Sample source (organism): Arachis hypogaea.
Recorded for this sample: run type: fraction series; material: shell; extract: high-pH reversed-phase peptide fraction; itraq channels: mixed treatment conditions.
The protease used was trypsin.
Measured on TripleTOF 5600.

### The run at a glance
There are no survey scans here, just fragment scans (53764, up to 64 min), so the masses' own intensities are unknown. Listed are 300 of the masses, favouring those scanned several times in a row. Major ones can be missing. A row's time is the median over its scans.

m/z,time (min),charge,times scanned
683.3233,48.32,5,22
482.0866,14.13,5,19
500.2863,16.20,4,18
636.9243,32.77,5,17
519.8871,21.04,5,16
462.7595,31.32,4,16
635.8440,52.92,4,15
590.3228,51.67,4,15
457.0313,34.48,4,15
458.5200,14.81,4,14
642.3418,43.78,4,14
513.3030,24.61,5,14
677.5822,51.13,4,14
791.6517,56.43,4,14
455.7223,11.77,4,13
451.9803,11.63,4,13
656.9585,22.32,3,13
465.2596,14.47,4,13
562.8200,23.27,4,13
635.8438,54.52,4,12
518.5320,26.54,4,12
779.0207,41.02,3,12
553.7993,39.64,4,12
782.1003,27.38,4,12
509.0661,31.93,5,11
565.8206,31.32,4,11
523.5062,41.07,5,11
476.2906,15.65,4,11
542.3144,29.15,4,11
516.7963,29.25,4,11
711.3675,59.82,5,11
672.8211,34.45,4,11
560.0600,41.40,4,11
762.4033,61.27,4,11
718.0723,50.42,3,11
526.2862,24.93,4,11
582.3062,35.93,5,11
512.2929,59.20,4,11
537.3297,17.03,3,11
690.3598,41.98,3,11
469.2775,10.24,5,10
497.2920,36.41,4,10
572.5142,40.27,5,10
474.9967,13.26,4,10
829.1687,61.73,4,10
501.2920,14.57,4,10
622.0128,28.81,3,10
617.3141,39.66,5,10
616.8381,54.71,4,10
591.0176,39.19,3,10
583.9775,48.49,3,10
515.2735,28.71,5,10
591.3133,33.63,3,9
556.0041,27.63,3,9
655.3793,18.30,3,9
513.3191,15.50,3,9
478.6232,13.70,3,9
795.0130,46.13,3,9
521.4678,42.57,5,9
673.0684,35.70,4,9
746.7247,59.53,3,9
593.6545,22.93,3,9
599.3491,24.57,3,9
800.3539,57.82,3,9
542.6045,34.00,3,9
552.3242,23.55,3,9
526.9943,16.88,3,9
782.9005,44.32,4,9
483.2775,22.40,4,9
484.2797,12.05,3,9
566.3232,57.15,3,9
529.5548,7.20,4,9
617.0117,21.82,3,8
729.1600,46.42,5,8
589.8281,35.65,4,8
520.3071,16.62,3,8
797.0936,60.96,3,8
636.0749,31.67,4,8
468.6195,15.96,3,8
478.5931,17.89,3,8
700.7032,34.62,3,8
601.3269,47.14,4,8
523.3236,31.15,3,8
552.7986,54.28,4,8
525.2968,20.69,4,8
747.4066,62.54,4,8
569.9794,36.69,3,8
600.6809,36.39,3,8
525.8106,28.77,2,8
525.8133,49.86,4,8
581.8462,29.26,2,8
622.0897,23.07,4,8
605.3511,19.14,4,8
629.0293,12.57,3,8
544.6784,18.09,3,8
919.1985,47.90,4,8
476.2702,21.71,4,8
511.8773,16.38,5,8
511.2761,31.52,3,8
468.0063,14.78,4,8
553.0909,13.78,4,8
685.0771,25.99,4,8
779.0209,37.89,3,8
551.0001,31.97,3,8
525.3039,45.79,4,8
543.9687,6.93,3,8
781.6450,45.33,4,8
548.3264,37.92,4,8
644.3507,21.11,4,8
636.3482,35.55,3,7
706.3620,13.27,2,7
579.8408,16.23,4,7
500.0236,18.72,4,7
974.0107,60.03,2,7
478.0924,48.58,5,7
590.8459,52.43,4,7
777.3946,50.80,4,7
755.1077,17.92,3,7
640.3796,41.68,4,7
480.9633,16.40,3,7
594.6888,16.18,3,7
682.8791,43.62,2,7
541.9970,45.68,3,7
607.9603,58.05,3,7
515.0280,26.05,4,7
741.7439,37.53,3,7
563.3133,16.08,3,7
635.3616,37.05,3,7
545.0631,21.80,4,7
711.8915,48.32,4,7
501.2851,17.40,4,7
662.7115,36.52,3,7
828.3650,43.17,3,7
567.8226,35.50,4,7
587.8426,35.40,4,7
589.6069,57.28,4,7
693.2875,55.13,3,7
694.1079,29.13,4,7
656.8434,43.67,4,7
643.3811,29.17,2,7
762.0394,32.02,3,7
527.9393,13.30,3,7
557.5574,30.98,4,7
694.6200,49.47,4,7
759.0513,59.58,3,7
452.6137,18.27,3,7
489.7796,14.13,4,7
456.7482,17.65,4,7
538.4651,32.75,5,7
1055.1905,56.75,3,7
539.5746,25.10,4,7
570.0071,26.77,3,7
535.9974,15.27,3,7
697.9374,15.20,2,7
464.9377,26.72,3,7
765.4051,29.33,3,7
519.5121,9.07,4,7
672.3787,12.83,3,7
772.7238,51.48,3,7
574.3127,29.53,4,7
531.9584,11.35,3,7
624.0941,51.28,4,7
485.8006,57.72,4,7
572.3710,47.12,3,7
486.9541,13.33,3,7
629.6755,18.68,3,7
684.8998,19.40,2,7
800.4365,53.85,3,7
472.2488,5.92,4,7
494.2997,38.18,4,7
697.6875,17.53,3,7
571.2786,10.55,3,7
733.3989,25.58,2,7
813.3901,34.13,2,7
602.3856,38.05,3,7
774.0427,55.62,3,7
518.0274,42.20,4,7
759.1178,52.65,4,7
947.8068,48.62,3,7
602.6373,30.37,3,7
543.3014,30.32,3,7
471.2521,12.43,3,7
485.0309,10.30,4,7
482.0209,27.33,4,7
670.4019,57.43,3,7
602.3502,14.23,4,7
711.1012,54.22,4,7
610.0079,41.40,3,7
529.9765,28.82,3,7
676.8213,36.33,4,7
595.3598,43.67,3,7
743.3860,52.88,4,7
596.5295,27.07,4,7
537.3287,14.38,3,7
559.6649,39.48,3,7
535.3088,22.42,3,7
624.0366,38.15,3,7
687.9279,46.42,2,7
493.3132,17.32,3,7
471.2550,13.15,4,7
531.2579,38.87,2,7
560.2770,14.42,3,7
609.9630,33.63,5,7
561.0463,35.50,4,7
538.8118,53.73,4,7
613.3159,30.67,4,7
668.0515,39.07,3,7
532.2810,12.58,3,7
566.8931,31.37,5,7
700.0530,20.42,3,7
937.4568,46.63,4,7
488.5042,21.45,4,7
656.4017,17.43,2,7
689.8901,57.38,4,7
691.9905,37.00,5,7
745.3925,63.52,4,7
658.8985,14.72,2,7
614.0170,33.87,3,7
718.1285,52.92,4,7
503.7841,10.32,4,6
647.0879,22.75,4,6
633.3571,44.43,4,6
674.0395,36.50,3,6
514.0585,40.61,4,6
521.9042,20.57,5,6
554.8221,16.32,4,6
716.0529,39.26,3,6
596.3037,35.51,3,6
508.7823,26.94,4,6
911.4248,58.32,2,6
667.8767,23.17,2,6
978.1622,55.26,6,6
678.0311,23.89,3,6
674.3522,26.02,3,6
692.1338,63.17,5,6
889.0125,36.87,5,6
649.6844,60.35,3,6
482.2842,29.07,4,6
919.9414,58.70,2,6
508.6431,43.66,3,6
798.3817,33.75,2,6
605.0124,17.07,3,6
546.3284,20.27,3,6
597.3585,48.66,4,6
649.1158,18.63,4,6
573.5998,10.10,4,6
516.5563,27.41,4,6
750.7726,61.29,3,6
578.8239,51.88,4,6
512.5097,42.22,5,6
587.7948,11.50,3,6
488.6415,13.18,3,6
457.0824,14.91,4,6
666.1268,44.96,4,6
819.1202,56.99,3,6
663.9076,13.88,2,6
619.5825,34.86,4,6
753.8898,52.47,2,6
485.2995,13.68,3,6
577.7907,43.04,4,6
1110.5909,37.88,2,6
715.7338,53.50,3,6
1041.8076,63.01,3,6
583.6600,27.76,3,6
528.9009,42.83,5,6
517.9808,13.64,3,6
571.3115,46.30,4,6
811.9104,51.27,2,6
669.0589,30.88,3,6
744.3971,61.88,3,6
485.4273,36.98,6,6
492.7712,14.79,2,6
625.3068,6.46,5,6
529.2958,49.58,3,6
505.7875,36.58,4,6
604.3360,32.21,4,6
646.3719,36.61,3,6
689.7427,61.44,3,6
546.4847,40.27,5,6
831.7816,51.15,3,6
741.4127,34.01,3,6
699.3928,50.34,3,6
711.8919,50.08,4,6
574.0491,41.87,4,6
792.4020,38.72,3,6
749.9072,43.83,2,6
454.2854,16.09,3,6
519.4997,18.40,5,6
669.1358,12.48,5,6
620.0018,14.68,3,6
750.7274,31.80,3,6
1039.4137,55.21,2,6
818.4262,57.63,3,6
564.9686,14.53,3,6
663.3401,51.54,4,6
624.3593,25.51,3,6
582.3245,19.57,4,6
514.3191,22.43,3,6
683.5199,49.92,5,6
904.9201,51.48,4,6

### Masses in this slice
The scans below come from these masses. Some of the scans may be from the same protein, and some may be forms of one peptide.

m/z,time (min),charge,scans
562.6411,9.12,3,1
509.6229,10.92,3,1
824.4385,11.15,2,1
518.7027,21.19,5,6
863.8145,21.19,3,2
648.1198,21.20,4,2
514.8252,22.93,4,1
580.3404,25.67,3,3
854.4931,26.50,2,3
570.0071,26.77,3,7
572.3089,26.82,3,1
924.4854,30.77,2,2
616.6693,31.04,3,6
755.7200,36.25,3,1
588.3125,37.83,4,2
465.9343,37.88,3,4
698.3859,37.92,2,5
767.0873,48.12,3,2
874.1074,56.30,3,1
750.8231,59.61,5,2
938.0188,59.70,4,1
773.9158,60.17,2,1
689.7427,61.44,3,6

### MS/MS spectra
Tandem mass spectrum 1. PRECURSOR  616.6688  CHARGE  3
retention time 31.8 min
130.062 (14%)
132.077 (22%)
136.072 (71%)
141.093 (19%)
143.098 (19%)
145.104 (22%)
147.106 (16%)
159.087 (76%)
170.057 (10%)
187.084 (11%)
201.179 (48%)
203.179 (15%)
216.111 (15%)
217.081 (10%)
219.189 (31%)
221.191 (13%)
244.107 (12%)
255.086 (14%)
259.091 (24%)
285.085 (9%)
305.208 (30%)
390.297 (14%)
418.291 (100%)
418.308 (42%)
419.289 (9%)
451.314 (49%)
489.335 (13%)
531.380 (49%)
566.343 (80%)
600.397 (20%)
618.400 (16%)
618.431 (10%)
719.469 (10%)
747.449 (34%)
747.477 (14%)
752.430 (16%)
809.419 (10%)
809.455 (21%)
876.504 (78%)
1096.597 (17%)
Fragment assignments: y1+ (451.314), y2+ (566.343), y3+ (752.430), y4+ (809.455), b1+ (418.291), b2+ (531.380), b4+ (747.449), b5+ (876.504), b7+ (1096.597), b3-H2O+ (600.397), a1+ (390.297), int GW-CO (216.111), int SE (217.081), int GW (244.107), int EE (259.091)
Best candidate: (itraq8)-ILSEEYGWDK(itraq8)
Estimated probability: 0.99
Protein: Tr-type G domain-containing protein (Ahy_A07g035773, A0A445CEE0)

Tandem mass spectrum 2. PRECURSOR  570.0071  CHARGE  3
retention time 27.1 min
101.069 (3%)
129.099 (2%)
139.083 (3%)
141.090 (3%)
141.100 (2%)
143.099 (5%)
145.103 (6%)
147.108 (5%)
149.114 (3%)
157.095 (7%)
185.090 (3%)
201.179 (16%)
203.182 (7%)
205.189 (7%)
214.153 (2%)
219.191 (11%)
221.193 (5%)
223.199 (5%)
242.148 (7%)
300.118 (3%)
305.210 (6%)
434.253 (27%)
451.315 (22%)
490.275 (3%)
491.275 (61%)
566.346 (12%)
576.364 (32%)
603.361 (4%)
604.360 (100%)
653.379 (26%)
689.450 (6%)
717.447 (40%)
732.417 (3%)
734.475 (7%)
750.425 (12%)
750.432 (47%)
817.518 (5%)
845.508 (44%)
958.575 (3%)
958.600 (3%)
Fragment assignments: y1+ (451.315), y2+ (566.346), y3+ (653.379), y4+ (750.432), b1+ (434.253), b2+ (491.275), b3+ (604.360), b4+ (717.447), b5+ (845.508), b6+ (958.575), y4-H2O+ (732.417), a3+ (576.364), a4+ (689.450), int LQ-CO (214.153), int LQ (242.148), int PSD (300.118)
Best candidate: (itraq8)-EGLLQLPSDK(itraq8)
Estimated probability: 0.99
Protein: L-ascorbate peroxidase (APX, A1Z1T1)

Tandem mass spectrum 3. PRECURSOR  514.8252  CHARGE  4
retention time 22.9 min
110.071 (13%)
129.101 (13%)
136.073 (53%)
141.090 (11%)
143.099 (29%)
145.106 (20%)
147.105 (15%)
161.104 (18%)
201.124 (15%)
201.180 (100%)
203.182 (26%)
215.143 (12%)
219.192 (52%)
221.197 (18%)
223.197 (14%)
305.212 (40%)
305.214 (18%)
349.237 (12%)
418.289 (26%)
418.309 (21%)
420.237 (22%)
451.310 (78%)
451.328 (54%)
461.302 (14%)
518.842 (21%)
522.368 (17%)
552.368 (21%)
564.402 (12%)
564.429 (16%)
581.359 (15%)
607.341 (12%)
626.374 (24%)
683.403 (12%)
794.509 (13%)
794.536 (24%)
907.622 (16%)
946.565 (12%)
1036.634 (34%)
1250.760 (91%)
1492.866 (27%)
Fragment assignments: y2+ (564.402), b2+ (794.536), b3+ (907.622), b4++ (518.842), b6+ (1250.760), b8+ (1492.866), tag ion (305.214)
Best candidate: (itraq8)-GK(itraq8)LEVDIELK(itraq8)
Estimated probability: 0.99
Protein: Bet v I/Major latex protein domain-containing protein (Ahy_A05g025363, A0A445D8I2)

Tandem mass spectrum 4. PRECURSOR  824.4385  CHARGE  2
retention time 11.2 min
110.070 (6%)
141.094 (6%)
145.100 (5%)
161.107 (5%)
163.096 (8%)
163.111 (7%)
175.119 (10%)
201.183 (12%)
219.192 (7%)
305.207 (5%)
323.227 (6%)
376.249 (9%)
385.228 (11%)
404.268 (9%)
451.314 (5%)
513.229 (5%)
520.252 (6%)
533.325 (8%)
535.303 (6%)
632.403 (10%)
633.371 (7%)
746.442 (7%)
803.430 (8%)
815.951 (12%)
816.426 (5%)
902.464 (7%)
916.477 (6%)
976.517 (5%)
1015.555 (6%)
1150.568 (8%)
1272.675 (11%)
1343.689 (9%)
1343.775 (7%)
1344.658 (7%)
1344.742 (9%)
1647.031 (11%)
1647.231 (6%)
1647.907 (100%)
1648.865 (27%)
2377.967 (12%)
Fragment assignments: y1+ (175.119), y9+ (902.464), y10+ (1015.555), y12+ (1272.675), b1+ (376.249), b4+ (746.442), parent-NH3++ (815.951), parent+ (1647.907)
Best candidate: (itraq8)-AEQLVNPSSGVSR
Estimated probability: 0.65
Protein: Fibronectin type III-like domain-containing protein (Ahy_A09g042224, A0A445BF88), if the peptide is right

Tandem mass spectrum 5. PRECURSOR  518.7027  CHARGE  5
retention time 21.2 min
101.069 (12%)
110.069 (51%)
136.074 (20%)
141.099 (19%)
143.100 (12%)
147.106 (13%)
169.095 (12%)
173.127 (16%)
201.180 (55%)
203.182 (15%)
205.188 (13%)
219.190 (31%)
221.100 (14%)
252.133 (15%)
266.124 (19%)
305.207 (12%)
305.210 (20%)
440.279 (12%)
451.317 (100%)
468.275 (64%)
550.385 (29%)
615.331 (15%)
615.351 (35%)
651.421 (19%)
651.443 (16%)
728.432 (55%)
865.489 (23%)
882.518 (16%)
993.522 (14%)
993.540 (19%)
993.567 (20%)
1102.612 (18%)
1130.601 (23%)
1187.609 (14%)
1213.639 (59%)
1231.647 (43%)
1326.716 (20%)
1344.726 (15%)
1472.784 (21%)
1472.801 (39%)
Fragment assignments: y1+ (451.317), y2+ (550.385), y3+ (651.443), b1+ (468.275), b2+ (615.351), b3+ (728.432), b4+ (865.489), b5+ (993.540), b6+ (1130.601), b7+ (1231.647), b8+ (1344.726), b9+ (1472.801), b7-H2O+ (1213.639), b8-H2O+ (1326.716), a1+ (440.279), a6+ (1102.612), int HQ (266.124), immonium Q (101.069), immonium H (110.069), immonium Y (136.074), tag ion (305.210)
Best candidate: (itraq8)-YFLHQHTIQLGQPATVK(itraq8)
Estimated probability: 0.99
Protein: Proteasome subunit beta (Ahy_A10g048019, A0A445B427)

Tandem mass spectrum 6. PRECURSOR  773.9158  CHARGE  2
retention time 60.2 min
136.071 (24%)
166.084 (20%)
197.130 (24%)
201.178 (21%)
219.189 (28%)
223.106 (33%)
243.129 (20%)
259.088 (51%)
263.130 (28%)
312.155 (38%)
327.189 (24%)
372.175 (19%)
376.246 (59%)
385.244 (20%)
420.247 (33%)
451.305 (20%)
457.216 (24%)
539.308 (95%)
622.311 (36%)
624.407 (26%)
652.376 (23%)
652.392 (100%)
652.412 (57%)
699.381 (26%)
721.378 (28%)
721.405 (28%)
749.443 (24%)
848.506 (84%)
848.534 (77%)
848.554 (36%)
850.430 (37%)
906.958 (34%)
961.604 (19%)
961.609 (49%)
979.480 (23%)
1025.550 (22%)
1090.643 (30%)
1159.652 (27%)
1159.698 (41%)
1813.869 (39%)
Fragment assignments: y1+ (166.084), y2+ (223.106), b1+ (376.246), b2+ (539.308), b3+ (652.392), b4+ (749.443), b5+ (848.506), b6+ (961.604), b7+ (1090.643), b8-H2O+ (1159.652), a3+ (624.407)
Best candidate: (itraq8)-AYLPVIESFGF
Estimated probability: 0.99
Protein: Tr-type G domain-containing protein (Ahy_A07g035773, A0A445CEE0)

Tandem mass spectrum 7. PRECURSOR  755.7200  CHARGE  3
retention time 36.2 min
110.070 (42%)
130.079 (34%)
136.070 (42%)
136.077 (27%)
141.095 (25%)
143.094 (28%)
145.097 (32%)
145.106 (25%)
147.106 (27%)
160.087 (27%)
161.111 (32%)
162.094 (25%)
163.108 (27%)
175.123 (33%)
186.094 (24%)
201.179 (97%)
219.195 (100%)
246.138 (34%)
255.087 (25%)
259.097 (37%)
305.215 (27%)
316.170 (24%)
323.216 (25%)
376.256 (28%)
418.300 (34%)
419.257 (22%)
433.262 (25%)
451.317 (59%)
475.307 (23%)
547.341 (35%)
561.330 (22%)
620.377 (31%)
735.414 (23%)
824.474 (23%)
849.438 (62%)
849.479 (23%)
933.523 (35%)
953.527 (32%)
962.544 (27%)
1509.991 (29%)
Fragment assignments: nothing assigned
Best candidate: unidentified

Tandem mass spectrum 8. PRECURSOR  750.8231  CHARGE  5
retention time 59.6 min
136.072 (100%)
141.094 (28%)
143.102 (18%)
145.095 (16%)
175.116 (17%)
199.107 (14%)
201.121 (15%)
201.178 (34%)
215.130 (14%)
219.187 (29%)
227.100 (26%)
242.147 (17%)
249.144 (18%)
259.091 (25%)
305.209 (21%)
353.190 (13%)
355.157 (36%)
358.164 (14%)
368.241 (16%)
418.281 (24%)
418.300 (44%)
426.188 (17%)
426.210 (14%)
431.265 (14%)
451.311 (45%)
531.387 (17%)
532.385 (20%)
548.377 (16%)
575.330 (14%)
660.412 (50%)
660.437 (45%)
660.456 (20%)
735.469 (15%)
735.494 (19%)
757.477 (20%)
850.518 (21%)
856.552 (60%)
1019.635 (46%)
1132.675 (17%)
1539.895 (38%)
Fragment assignments: y1+ (175.116), y3+ (735.469), y3++ (368.241), y4+ (850.518), y11+ (1539.895), y13+++ (575.330), b1+ (418.300), b2+ (531.387), b3+ (660.412), b4+ (757.477), b5+ (856.552), b7+ (1132.675)
Best candidate: (itraq8)-LLEPVYLVEIQAPEQALGGIYSVLN(deam)QK(itraq8)R
Estimated probability: 0.85
Protein: Tr-type G domain-containing protein (Ahy_A07g035773, A0A445CEE0)

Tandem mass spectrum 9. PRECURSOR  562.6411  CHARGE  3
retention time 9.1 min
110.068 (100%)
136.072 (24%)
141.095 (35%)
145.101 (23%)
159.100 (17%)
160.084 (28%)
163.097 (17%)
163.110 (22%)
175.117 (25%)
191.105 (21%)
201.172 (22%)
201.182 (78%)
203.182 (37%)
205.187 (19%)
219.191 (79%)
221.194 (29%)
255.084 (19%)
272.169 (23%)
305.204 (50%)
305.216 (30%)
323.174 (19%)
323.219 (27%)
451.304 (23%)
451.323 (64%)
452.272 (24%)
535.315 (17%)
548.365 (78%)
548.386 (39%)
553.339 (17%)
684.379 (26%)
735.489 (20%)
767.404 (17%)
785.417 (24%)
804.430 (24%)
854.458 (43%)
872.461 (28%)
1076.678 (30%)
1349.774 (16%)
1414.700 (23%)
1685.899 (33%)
Fragment assignments: y1+ (451.323), y2+ (548.365), b2+ (553.339), b3+ (684.379), b4+ (785.417), b5+ (872.461), b2-H2O+ (535.315), b4-H2O+ (767.404), b5-H2O+ (854.458), tag ion (305.216)
Best candidate: (itraq8)-FTMTSHEPK(itraq8)
Estimated probability: 0.99
Protein: Uncharacterized protein (Ahy_A05g023369, A0A445D3G2)

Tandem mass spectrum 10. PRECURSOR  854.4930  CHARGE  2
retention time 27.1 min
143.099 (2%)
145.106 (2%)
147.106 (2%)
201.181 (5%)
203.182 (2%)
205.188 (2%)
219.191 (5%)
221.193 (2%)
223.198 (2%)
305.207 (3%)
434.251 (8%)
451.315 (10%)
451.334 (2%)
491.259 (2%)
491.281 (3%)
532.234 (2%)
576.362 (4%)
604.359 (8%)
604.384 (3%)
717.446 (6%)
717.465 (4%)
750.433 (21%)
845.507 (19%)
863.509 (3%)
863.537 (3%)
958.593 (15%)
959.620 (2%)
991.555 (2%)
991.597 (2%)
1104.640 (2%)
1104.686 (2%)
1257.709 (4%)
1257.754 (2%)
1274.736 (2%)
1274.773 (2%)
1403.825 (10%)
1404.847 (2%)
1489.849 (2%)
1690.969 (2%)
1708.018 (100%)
Same neutral mass as scan 2, at another charge and at about the same time. Shared peaks include scan 2's b1+, b2+, b3+, b4+, b5+, b6+, y1+ and y4+.
Fragment assignments: y1+ (451.315), y4+ (750.433), y5+ (863.509), y6+ (991.555), y7+ (1104.640), y9+ (1274.773), b1+ (434.251), b2+ (491.281), b3+ (604.359), b4+ (717.446), b5+ (845.507), b6+ (958.593), b9+ (1257.709), y9-NH3+ (1257.754), a3+ (576.362), parent+ (1708.018)
Best candidate: (itraq8)-EGLLQLPSDK(itraq8)
Estimated probability: 0.99
Protein: L-ascorbate peroxidase (APX, A1Z1T1)

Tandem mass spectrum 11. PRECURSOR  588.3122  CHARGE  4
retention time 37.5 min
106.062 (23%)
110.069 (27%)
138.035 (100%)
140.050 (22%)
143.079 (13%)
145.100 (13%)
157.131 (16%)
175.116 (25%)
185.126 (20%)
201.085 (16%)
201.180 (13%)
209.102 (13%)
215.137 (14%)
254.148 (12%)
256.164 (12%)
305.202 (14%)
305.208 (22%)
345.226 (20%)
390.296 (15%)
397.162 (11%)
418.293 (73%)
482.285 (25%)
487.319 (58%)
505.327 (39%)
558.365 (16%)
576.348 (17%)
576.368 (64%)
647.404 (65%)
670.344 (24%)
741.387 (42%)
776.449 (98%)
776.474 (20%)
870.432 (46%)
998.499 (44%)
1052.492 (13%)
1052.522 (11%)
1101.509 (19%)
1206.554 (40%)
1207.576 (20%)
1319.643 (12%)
Fragment assignments: y1+ (175.116), y3+ (345.226), y4+ (482.285), b1+ (418.293), b2+ (505.327), b3+ (576.368), b2-H2O+ (487.319), b3-H2O+ (558.365), a1+ (390.296), int ALA (256.164), immonium H (110.069)
Best candidate: (itraq8)-LSALAQSC(cam)NVPFEFHAVR
Estimated probability: 0.65
Protein: Uncharacterized protein (Ahy_A01g004621, A0A445EWM8), if the peptide is right

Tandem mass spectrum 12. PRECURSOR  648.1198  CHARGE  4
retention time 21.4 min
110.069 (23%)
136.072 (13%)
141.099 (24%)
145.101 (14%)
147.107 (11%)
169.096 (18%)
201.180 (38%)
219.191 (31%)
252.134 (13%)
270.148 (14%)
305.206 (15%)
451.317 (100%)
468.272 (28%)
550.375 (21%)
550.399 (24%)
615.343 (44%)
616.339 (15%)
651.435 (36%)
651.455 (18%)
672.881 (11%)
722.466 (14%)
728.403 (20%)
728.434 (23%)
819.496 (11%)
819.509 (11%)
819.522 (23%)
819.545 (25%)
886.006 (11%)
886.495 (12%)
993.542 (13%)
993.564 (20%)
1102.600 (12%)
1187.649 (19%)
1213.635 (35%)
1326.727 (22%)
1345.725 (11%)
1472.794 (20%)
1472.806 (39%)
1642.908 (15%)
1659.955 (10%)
Same neutral mass as scan 5, in a different charge state and at about the same time. Shared peaks include that scan's b1+, b2+, b3+, b5+, b9+, y1+ and y3+.
Fragment assignments: y1+ (451.317), y3+ (651.435), y4+ (722.466), y5+ (819.522), b1+ (468.272), b2+ (615.343), b3+ (728.434), b5+ (993.542), b7++ (616.339), b8++ (672.881), b9+ (1472.794), b11+ (1642.908), b7-H2O+ (1213.635), b8-H2O+ (1326.727), int PA (169.096), immonium H (110.069)
Best candidate: (itraq8)-YFLHQHTIQLGQPATVK(itraq8)
Estimated probability: 0.99
Protein: Proteasome subunit beta (Ahy_A10g048019, A0A445B427)

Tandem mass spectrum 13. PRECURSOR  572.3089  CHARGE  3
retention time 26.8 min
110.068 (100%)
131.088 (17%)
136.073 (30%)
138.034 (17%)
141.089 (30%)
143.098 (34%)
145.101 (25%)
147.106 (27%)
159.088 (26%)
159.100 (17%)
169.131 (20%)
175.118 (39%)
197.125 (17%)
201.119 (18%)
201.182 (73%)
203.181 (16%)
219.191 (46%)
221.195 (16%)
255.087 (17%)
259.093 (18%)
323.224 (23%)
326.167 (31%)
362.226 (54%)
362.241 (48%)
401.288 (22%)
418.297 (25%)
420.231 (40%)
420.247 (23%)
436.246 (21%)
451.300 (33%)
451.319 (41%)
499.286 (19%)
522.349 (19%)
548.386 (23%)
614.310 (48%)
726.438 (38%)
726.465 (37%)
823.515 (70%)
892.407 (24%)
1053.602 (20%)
Fragment assignments: y1+ (175.118), y3+ (401.288), y6+ (726.438), y7+ (823.515), b1+ (362.241), b2+ (499.286), b3+ (614.310), b5+ (892.407), int PLD (326.167)
Best candidate: (itraq8)-GHDYDPPLDLLR
Estimated probability: 0.99
Protein: Serine/threonine-protein phosphatase (Ahy_A02g006024, A0A445E8Z0)

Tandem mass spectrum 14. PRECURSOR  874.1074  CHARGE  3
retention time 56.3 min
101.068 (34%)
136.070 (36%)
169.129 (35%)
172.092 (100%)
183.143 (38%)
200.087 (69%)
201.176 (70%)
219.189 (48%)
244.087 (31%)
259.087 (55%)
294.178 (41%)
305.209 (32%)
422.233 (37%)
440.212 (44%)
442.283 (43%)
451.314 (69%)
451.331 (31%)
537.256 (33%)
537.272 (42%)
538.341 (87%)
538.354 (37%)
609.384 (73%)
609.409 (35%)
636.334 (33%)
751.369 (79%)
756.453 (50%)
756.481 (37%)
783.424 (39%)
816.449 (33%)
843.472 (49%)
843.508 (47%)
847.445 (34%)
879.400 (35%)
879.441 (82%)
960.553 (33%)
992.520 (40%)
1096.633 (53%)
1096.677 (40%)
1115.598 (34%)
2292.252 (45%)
Fragment assignments: y1+ (451.314), y2+ (538.354), y19++ (992.520)
Best candidate: (itraq8)-YAPGLGTGN(deam)GQSRSTAGGGSSK(itraq8) with an M+1 precursor
Estimated probability: 0.20
Next best: (itraq8)-YAPGLGTGN(deam)GQ(deam)SRSTAGGGSSK(itraq8) (0.15)
Deamidation and a 13C precursor both add about 1 Da.
Protein: CCHC-type domain-containing protein (Ahy_B07g088841, A0A444YFJ4), if the peptide is right

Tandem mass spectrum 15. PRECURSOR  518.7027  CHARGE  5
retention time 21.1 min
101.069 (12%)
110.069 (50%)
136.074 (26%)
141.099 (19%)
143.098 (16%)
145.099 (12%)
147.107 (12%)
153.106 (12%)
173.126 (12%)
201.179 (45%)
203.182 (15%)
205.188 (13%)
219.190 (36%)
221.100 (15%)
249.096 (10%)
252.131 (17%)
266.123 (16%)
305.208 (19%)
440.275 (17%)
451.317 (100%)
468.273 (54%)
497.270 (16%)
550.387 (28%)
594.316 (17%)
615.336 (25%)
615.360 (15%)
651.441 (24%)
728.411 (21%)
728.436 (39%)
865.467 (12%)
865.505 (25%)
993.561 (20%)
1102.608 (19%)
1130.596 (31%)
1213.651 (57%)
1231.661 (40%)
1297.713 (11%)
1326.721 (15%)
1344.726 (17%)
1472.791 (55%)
Same precursor as scan 5 and at about the same time. Recurring here: that scan's b5+, b6+, b7+, b8+, b9+, y1+, y2+ and y3+.
Fragment assignments: y1+ (451.317), y2+ (550.387), y3+ (651.441), b1+ (468.273), b2+ (615.336), b3+ (728.436), b4+ (865.505), b5+ (993.561), b5++ (497.270), b6+ (1130.596), b7+ (1231.661), b8+ (1344.726), b9+ (1472.791), b7-H2O+ (1213.651), b8-H2O+ (1326.721), a1+ (440.275), a6+ (1102.608), int HQ (266.123), immonium H (110.069), immonium Y (136.074)
Best candidate: (itraq8)-YFLHQHTIQLGQPATVK(itraq8)
Estimated probability: 0.99
Protein: Proteasome subunit beta (Ahy_A10g048019, A0A445B427)

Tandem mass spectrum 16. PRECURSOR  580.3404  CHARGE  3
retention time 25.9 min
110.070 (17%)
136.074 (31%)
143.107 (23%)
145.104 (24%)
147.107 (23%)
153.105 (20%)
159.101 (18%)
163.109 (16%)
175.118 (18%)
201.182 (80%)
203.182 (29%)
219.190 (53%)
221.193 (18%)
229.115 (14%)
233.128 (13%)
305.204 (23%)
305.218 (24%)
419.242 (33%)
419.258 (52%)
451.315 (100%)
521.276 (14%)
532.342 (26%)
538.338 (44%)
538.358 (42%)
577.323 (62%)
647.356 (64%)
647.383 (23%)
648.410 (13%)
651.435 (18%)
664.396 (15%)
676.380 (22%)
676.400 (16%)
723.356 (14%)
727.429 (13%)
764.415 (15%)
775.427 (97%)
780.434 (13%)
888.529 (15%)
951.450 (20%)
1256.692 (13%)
Fragment assignments: y1+ (451.315), y2+ (538.358), y3+ (651.435), b1+ (419.258), b2+ (532.342), b4+ (775.427)
Best candidate: (itraq8)-NLDQLEALSK(itraq8)
Estimated probability: 0.99
Protein: Nuclear pore protein (Ahy_A08g040229, A0A445BYJ1)

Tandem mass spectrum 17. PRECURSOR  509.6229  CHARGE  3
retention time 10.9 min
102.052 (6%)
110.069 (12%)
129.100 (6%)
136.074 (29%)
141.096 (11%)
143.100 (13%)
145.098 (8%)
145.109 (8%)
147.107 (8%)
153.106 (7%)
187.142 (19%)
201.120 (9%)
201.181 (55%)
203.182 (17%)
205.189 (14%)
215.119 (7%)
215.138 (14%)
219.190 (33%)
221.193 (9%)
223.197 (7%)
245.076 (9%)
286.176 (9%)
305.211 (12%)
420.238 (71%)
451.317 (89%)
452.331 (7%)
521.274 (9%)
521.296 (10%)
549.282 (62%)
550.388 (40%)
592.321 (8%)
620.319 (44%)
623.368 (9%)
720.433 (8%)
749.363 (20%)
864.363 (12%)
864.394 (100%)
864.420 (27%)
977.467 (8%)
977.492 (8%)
Fragment assignments: y1+ (451.317), y2+ (550.388), b1+ (420.238), b2+ (549.282), b3+ (620.319), b4+ (749.363), b5+ (864.394), b6+ (977.467), a2+ (521.296), a3+ (592.321), int ED (245.076), tag ion (305.211)
Best candidate: (itraq8)-DEAEDLVK(itraq8)
Estimated probability: 0.99
Protein: Proteasome subunit beta (Ahy_A10g048019, A0A445B427)

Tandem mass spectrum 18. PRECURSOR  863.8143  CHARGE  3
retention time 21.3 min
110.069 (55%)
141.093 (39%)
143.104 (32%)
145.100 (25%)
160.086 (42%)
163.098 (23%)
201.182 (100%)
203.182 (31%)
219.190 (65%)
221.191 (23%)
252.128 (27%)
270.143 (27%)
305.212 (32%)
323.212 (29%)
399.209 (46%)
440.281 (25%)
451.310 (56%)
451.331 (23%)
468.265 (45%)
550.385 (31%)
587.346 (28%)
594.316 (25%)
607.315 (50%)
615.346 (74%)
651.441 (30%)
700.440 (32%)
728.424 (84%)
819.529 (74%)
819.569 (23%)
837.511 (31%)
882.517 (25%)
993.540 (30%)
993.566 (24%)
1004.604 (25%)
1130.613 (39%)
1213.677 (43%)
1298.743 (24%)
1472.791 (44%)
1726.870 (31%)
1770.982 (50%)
Same neutral mass as scan 12, at another charge and at about the same time. Recurring here: scan 12's b2+, b3+, b5+, b9+, y1+, y3+ and y5+.
Fragment assignments: y1+ (451.310), y2+ (550.385), y3+ (651.441), y5+ (819.529), y7+ (1004.604), b2+ (615.346), b3+ (728.424), b5+ (993.540), b6+ (1130.613), b9+ (1472.791), b12+ (1770.982), b7-H2O++ (607.315), a1+ (440.281), a2+ (587.346), a3+ (700.440), int PAT (270.143), immonium H (110.069), tag ion (305.212)
Best candidate: (itraq8)-YFLHQHTIQLGQPATVK(itraq8)
Estimated probability: 0.99
Protein: Proteasome subunit beta (Ahy_A10g048019, A0A445B427)

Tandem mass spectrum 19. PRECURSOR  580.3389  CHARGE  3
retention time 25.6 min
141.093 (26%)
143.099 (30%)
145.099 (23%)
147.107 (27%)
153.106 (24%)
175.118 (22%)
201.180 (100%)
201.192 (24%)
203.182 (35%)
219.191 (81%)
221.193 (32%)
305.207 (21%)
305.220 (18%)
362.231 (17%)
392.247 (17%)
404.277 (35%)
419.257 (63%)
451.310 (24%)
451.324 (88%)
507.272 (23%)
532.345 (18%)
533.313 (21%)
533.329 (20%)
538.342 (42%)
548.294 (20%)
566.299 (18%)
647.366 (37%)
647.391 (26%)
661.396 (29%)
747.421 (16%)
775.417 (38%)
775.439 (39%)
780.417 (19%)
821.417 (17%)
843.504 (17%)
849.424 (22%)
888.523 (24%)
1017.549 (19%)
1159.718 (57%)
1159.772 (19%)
Same precursor as scan 16 and at about the same time. Shared peaks include scan 16's b1+, b2+, b4+ and y1+.
Fragment assignments: y1+ (451.324), y2+ (538.342), b1+ (419.257), b2+ (532.345), b3+ (647.366), b4+ (775.417), b5+ (888.523), b6+ (1017.549)
Best candidate: (itraq8)-NLDQLEALSK(itraq8)
Estimated probability: 0.99
Protein: Nuclear pore protein (Ahy_A08g040229, A0A445BYJ1)

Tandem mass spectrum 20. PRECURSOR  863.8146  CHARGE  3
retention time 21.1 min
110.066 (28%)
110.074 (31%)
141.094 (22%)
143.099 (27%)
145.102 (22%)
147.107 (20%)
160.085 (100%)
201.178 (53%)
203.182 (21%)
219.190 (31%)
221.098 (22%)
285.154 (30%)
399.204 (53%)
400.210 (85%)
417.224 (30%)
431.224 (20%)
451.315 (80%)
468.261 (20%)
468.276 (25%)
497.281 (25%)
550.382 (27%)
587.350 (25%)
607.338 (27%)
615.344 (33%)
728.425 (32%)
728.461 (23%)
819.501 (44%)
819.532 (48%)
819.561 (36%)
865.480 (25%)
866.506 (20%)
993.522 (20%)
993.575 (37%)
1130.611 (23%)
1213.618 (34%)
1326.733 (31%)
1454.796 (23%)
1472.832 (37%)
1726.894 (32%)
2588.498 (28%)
Same precursor as scan 18 and at about the same time. Shared peaks include that scan's b2+, b3+, b6+, y1+, y2+ and y5+.
Fragment assignments: y1+ (451.315), y2+ (550.382), y5+ (819.532), b1+ (468.276), b2+ (615.344), b3+ (728.425), b4+ (865.480), b5++ (497.281), b6+ (1130.611), b8-H2O+ (1326.733), b9-H2O+ (1454.796), a2+ (587.350), immonium H (110.074)
Best candidate: (itraq8)-YFLHQHTIQLGQPATVK(itraq8)
Estimated probability: 0.99
Protein: Proteasome subunit beta (Ahy_A10g048019, A0A445B427)

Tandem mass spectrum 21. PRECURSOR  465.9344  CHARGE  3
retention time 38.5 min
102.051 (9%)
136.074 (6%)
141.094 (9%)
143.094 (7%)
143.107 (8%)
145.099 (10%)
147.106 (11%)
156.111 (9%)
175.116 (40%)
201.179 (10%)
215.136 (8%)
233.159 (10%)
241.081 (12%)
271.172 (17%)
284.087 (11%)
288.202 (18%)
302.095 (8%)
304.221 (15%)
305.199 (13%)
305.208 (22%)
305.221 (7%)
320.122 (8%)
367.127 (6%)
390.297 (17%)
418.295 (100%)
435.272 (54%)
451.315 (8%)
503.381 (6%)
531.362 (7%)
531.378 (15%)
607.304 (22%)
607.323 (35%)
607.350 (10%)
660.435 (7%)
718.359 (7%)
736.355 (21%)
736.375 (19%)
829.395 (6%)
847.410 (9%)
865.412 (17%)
Fragment assignments: y1+ (175.116), y2+ (288.202), y3+ (435.272), y5+ (607.323), y6+ (736.355), y7+ (865.412), b1+ (418.295), b2+ (531.378), b3+ (660.435), y2-NH3+ (271.172), y6-H2O+ (718.359), y7-H2O+ (847.410), a1+ (390.297), a2+ (503.381), int EGD-H2O (284.087), int EGD (302.095), int GDF (320.122)
Best candidate: (itraq8)-LLEEGDFLR
Estimated probability: 0.99
Protein: allantoinase (Ahy_A10g051072, A0A445BBF5)

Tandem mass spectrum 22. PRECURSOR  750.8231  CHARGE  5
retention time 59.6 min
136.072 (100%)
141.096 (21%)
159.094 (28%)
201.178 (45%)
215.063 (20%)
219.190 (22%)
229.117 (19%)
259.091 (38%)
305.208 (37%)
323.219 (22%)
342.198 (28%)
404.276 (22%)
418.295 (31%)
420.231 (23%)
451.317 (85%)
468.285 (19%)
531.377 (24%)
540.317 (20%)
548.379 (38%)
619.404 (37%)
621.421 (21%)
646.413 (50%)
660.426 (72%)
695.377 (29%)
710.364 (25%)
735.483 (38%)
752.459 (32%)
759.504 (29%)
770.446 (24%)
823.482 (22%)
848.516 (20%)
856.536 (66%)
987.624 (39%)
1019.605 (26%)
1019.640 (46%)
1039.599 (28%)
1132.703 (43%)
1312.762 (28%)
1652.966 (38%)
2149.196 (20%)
The same precursor as scan 8 and at about the same time. Recurring here: scan 8's b1+, b2+, b3+, b5+ and y3+.
Fragment assignments: y3+ (735.483), y8+ (1312.762), y11++ (770.446), y12+ (1652.966), y16++ (1039.599), y17+ (2149.196), b1+ (418.295), b2+ (531.377), b3+ (660.426), b5+ (856.536), b6+ (1019.605), b7+ (1132.703)
Best candidate: (itraq8)-LLEPVYLVEIQAPEQALGGIYSVLN(deam)QK(itraq8)R
Estimated probability: 0.85
Protein: Tr-type G domain-containing protein (Ahy_A07g035773, A0A445CEE0)

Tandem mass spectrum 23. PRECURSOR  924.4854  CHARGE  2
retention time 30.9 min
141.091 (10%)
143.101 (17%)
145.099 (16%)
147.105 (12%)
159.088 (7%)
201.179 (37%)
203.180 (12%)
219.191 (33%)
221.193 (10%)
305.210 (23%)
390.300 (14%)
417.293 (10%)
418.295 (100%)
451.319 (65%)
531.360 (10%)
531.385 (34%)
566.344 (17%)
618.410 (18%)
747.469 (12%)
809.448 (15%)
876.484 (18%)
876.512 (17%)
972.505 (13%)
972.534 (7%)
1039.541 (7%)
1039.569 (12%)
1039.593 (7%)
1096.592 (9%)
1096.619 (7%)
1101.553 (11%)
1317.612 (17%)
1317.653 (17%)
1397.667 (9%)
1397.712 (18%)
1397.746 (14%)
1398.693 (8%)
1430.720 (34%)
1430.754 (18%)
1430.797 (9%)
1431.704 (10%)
The same neutral mass as scan 1, in a different charge state. The peaks in common include scan 1's b1+, b2+, b5+, b7+, y1+, y2+ and y4+.
Fragment assignments: y1+ (451.319), y2+ (566.344), y4+ (809.448), y5+ (972.505), y6+ (1101.553), y8+ (1317.612), y9+ (1430.720), b1+ (418.295), b2+ (531.385), b3+ (618.410), b4+ (747.469), b5+ (876.512), b6+ (1039.569), b7+ (1096.592), b9+ (1397.667), a1+ (390.300)
Best candidate: (itraq8)-ILSEEYGWDK(itraq8)
Estimated probability: 0.99
Protein: Tr-type G domain-containing protein (Ahy_A07g035773, A0A445CEE0)

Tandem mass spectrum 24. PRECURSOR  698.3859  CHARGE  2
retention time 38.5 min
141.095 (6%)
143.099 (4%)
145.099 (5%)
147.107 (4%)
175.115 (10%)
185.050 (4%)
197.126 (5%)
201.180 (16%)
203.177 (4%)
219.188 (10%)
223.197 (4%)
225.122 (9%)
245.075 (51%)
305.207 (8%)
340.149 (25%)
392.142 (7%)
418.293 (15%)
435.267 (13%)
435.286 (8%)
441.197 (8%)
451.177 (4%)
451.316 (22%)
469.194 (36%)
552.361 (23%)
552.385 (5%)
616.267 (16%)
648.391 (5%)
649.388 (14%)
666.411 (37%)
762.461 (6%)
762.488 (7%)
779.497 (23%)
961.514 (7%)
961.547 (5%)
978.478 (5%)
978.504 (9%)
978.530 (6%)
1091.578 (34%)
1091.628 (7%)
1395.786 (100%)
Fragment assignments: y3+ (435.267), y8+ (978.478), b1+ (418.293), b6+ (961.514), parent+ (1395.786)
Best candidate: (itraq8)-LLEEGDFLR
Estimated probability: 0.90
Protein: allantoinase (Ahy_A10g051072, A0A445BBF5)

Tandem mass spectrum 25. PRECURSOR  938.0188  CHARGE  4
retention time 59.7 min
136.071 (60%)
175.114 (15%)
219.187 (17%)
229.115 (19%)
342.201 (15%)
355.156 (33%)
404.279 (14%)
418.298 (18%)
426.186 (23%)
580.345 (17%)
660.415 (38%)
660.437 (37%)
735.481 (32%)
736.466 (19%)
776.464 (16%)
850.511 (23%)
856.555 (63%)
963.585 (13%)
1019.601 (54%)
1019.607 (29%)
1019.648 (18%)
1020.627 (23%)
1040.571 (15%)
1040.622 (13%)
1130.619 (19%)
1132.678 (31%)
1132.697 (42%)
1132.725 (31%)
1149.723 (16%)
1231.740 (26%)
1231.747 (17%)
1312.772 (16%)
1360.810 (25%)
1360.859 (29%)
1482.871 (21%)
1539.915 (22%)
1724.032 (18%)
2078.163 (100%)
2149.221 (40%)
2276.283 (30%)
Relative to scan 8, the neutral mass is about 1.03 Da lighter. Shared peaks include scan 8's b1+, b3+, b5+, b7+ and y3+.
Fragment assignments: y3+ (735.481), y18+ (2276.283), b1+ (418.298), b3+ (660.415), b5+ (856.555), b6+ (1019.607), b7+ (1132.697), b8+ (1231.747), b9+ (1360.810)
Best candidate: (itraq8)-LLEPVYLVEIQAPEQALGGIYSVLNQK(itraq8)R
Estimated probability: 0.90
Protein: Tr-type G domain-containing protein (Ahy_A07g035773, A0A445CEE0)

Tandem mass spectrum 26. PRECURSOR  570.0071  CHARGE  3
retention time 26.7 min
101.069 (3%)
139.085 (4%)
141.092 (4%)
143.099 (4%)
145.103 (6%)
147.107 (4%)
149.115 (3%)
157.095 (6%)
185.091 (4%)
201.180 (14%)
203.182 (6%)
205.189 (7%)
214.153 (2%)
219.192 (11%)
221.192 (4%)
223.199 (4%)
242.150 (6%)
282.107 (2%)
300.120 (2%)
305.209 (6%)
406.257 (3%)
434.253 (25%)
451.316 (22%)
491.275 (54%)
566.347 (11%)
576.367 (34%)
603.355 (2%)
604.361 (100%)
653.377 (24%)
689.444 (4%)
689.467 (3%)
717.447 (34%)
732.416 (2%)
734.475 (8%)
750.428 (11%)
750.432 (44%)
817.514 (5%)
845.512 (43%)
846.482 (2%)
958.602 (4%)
The same precursor as scan 2 and at about the same time. Recurring here: scan 2's b2+, b3+, b4+, b5+, y1+, y2+, y3+ and y4+.
Fragment assignments: y1+ (451.316), y2+ (566.347), y3+ (653.377), y4+ (750.428), b1+ (434.253), b2+ (491.275), b3+ (604.361), b4+ (717.447), b5+ (845.512), b6+ (958.602), y4-H2O+ (732.416), y5-NH3+ (846.482), a1+ (406.257), a3+ (576.367), a5+ (817.514), int PS (185.091), int LQ-CO (214.153), int LQ (242.150), int PSD-H2O (282.107), int PSD (300.120)
Best candidate: (itraq8)-EGLLQLPSDK(itraq8)
Estimated probability: 0.99
Protein: L-ascorbate peroxidase (APX, A1Z1T1)

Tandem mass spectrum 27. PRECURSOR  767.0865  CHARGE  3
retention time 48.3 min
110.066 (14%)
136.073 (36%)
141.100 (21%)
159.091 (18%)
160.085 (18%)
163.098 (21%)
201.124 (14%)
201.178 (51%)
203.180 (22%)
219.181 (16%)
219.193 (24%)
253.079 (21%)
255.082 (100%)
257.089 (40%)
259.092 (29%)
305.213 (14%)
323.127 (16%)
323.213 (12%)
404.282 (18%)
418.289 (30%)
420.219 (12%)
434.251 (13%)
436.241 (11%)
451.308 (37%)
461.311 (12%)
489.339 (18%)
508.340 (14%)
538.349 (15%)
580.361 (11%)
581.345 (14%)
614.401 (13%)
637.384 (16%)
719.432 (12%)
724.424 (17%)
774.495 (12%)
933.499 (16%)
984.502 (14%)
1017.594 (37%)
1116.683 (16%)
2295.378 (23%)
Fragment assignments: y2+ (538.349), b1+ (418.289), tag ion (305.213)
Best candidate: (itraq8)-LTERDLSTQAAEAASK(itraq8)
Estimated probability: 0.60
Next best: (itraq8)-VAPGYC(cam)EGIRVREGK(itraq8) (0.15)
The evidence is split between these peptides.
Protein: Filament-like plant protein (Ahy_A08g040987, A0A445C188), if the peptide is right

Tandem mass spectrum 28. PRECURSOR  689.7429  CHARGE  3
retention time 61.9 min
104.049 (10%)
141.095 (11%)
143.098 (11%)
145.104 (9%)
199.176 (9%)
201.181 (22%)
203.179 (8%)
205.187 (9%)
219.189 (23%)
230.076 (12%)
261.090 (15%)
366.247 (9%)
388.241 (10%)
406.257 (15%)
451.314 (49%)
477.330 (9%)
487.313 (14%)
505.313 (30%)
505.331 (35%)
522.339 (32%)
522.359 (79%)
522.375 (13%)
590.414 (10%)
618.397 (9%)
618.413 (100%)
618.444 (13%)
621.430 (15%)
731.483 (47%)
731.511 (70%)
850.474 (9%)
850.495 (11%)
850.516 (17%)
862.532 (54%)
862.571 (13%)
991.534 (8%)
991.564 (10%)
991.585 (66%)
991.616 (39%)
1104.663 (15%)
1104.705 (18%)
Fragment assignments: y1+ (451.314), y2+ (522.359), y7+ (1104.705), y2-NH3+ (505.331), y3-NH3+ (618.413)
Best candidate: (itraq8)-VGHHVEALREIAK(itraq8)
Estimated probability: 0.40
Protein: Nuclear pore protein (Ahy_A08g040229, A0A445BYJ1), if the peptide is right

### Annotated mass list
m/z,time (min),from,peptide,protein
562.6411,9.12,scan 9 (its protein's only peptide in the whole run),(itraq8)-FTMTSHEPK(itraq8),Uncharacterized protein (A0A445D3G2) (rests on one peptide)
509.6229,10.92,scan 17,(itraq8)-DEAEDLVK(itraq8),Proteasome subunit beta (A0A445B427)
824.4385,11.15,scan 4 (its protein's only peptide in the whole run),(itraq8)-AEQLVNPSSGVSR (uncertain),"Fibronectin type III-like domain-containing protein (A0A445BF88), if the peptide is right (rests on one peptide)"
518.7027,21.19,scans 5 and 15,(itraq8)-YFLHQHTIQLGQPATVK(itraq8),Proteasome subunit beta (A0A445B427)
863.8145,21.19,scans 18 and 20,(itraq8)-YFLHQHTIQLGQPATVK(itraq8),Proteasome subunit beta (A0A445B427)
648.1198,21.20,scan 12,(itraq8)-YFLHQHTIQLGQPATVK(itraq8),Proteasome subunit beta (A0A445B427)
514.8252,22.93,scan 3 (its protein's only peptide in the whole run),(itraq8)-GK(itraq8)LEVDIELK(itraq8),Bet v I/Major latex protein domain-containing protein (A0A445D8I2) (rests on one peptide)
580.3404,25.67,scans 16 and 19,(itraq8)-NLDQLEALSK(itraq8),Nuclear pore protein (A0A445BYJ1)
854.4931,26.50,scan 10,(itraq8)-EGLLQLPSDK(itraq8),APX
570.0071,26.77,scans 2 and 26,(itraq8)-EGLLQLPSDK(itraq8),APX
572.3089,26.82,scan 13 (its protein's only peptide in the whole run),(itraq8)-GHDYDPPLDLLR,Serine/threonine-protein phosphatase (A0A445E8Z0) (rests on one peptide)
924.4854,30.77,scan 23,(itraq8)-ILSEEYGWDK(itraq8),Tr-type G domain-containing protein (A0A445CEE0)
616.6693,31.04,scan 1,(itraq8)-ILSEEYGWDK(itraq8),Tr-type G domain-containing protein (A0A445CEE0)
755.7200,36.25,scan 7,unknown,-
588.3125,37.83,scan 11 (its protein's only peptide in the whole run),(itraq8)-LSALAQSC(cam)NVPFEFHAVR (uncertain),"Uncharacterized protein (A0A445EWM8), if the peptide is right (rests on one peptide)"
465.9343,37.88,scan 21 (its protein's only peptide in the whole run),(itraq8)-LLEEGDFLR,allantoinase (A0A445BBF5) (rests on one peptide)
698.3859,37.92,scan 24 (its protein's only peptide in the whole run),(itraq8)-LLEEGDFLR,allantoinase (A0A445BBF5) (rests on one peptide)
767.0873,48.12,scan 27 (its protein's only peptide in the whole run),(itraq8)-LTERDLSTQAAEAASK(itraq8) (uncertain),"Filament-like plant protein (A0A445C188), if the peptide is right (rests on one peptide)"
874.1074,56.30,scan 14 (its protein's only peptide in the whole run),(itraq8)-YAPGLGTGN(deam)GQSRSTAGGGSSK(itraq8) with an M+1 precursor (only a guess),"CCHC-type domain-containing protein (A0A444YFJ4), if the peptide is right (rests on one peptide)"
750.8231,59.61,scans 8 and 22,(itraq8)-LLEPVYLVEIQAPEQALGGIYSVLN(deam)QK(itraq8)R,Tr-type G domain-containing protein (A0A445CEE0)
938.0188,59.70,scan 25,(itraq8)-LLEPVYLVEIQAPEQALGGIYSVLNQK(itraq8)R,Tr-type G domain-containing protein (A0A445CEE0)
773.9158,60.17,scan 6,(itraq8)-AYLPVIESFGF,Tr-type G domain-containing protein (A0A445CEE0)
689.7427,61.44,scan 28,(itraq8)-VGHHVEALREIAK(itraq8) (only a guess),"Nuclear pore protein (A0A445BYJ1), if the peptide is right"

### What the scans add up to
- Scans 1, 6, 8, 22, 23 and 25: 3 peptides of Tr-type G domain-containing protein (Ahy_A07g035773, A0A445CEE0). These scans cover residues 619-628, 725-752 and 771-781 of its 843 residues.
- Scans 5, 12, 15, 17, 18 and 20: 2 peptides of Proteasome subunit beta (Ahy_A10g048019, A0A445B427). These scans cover residues 75-91 and 182-189 of its 251 residues.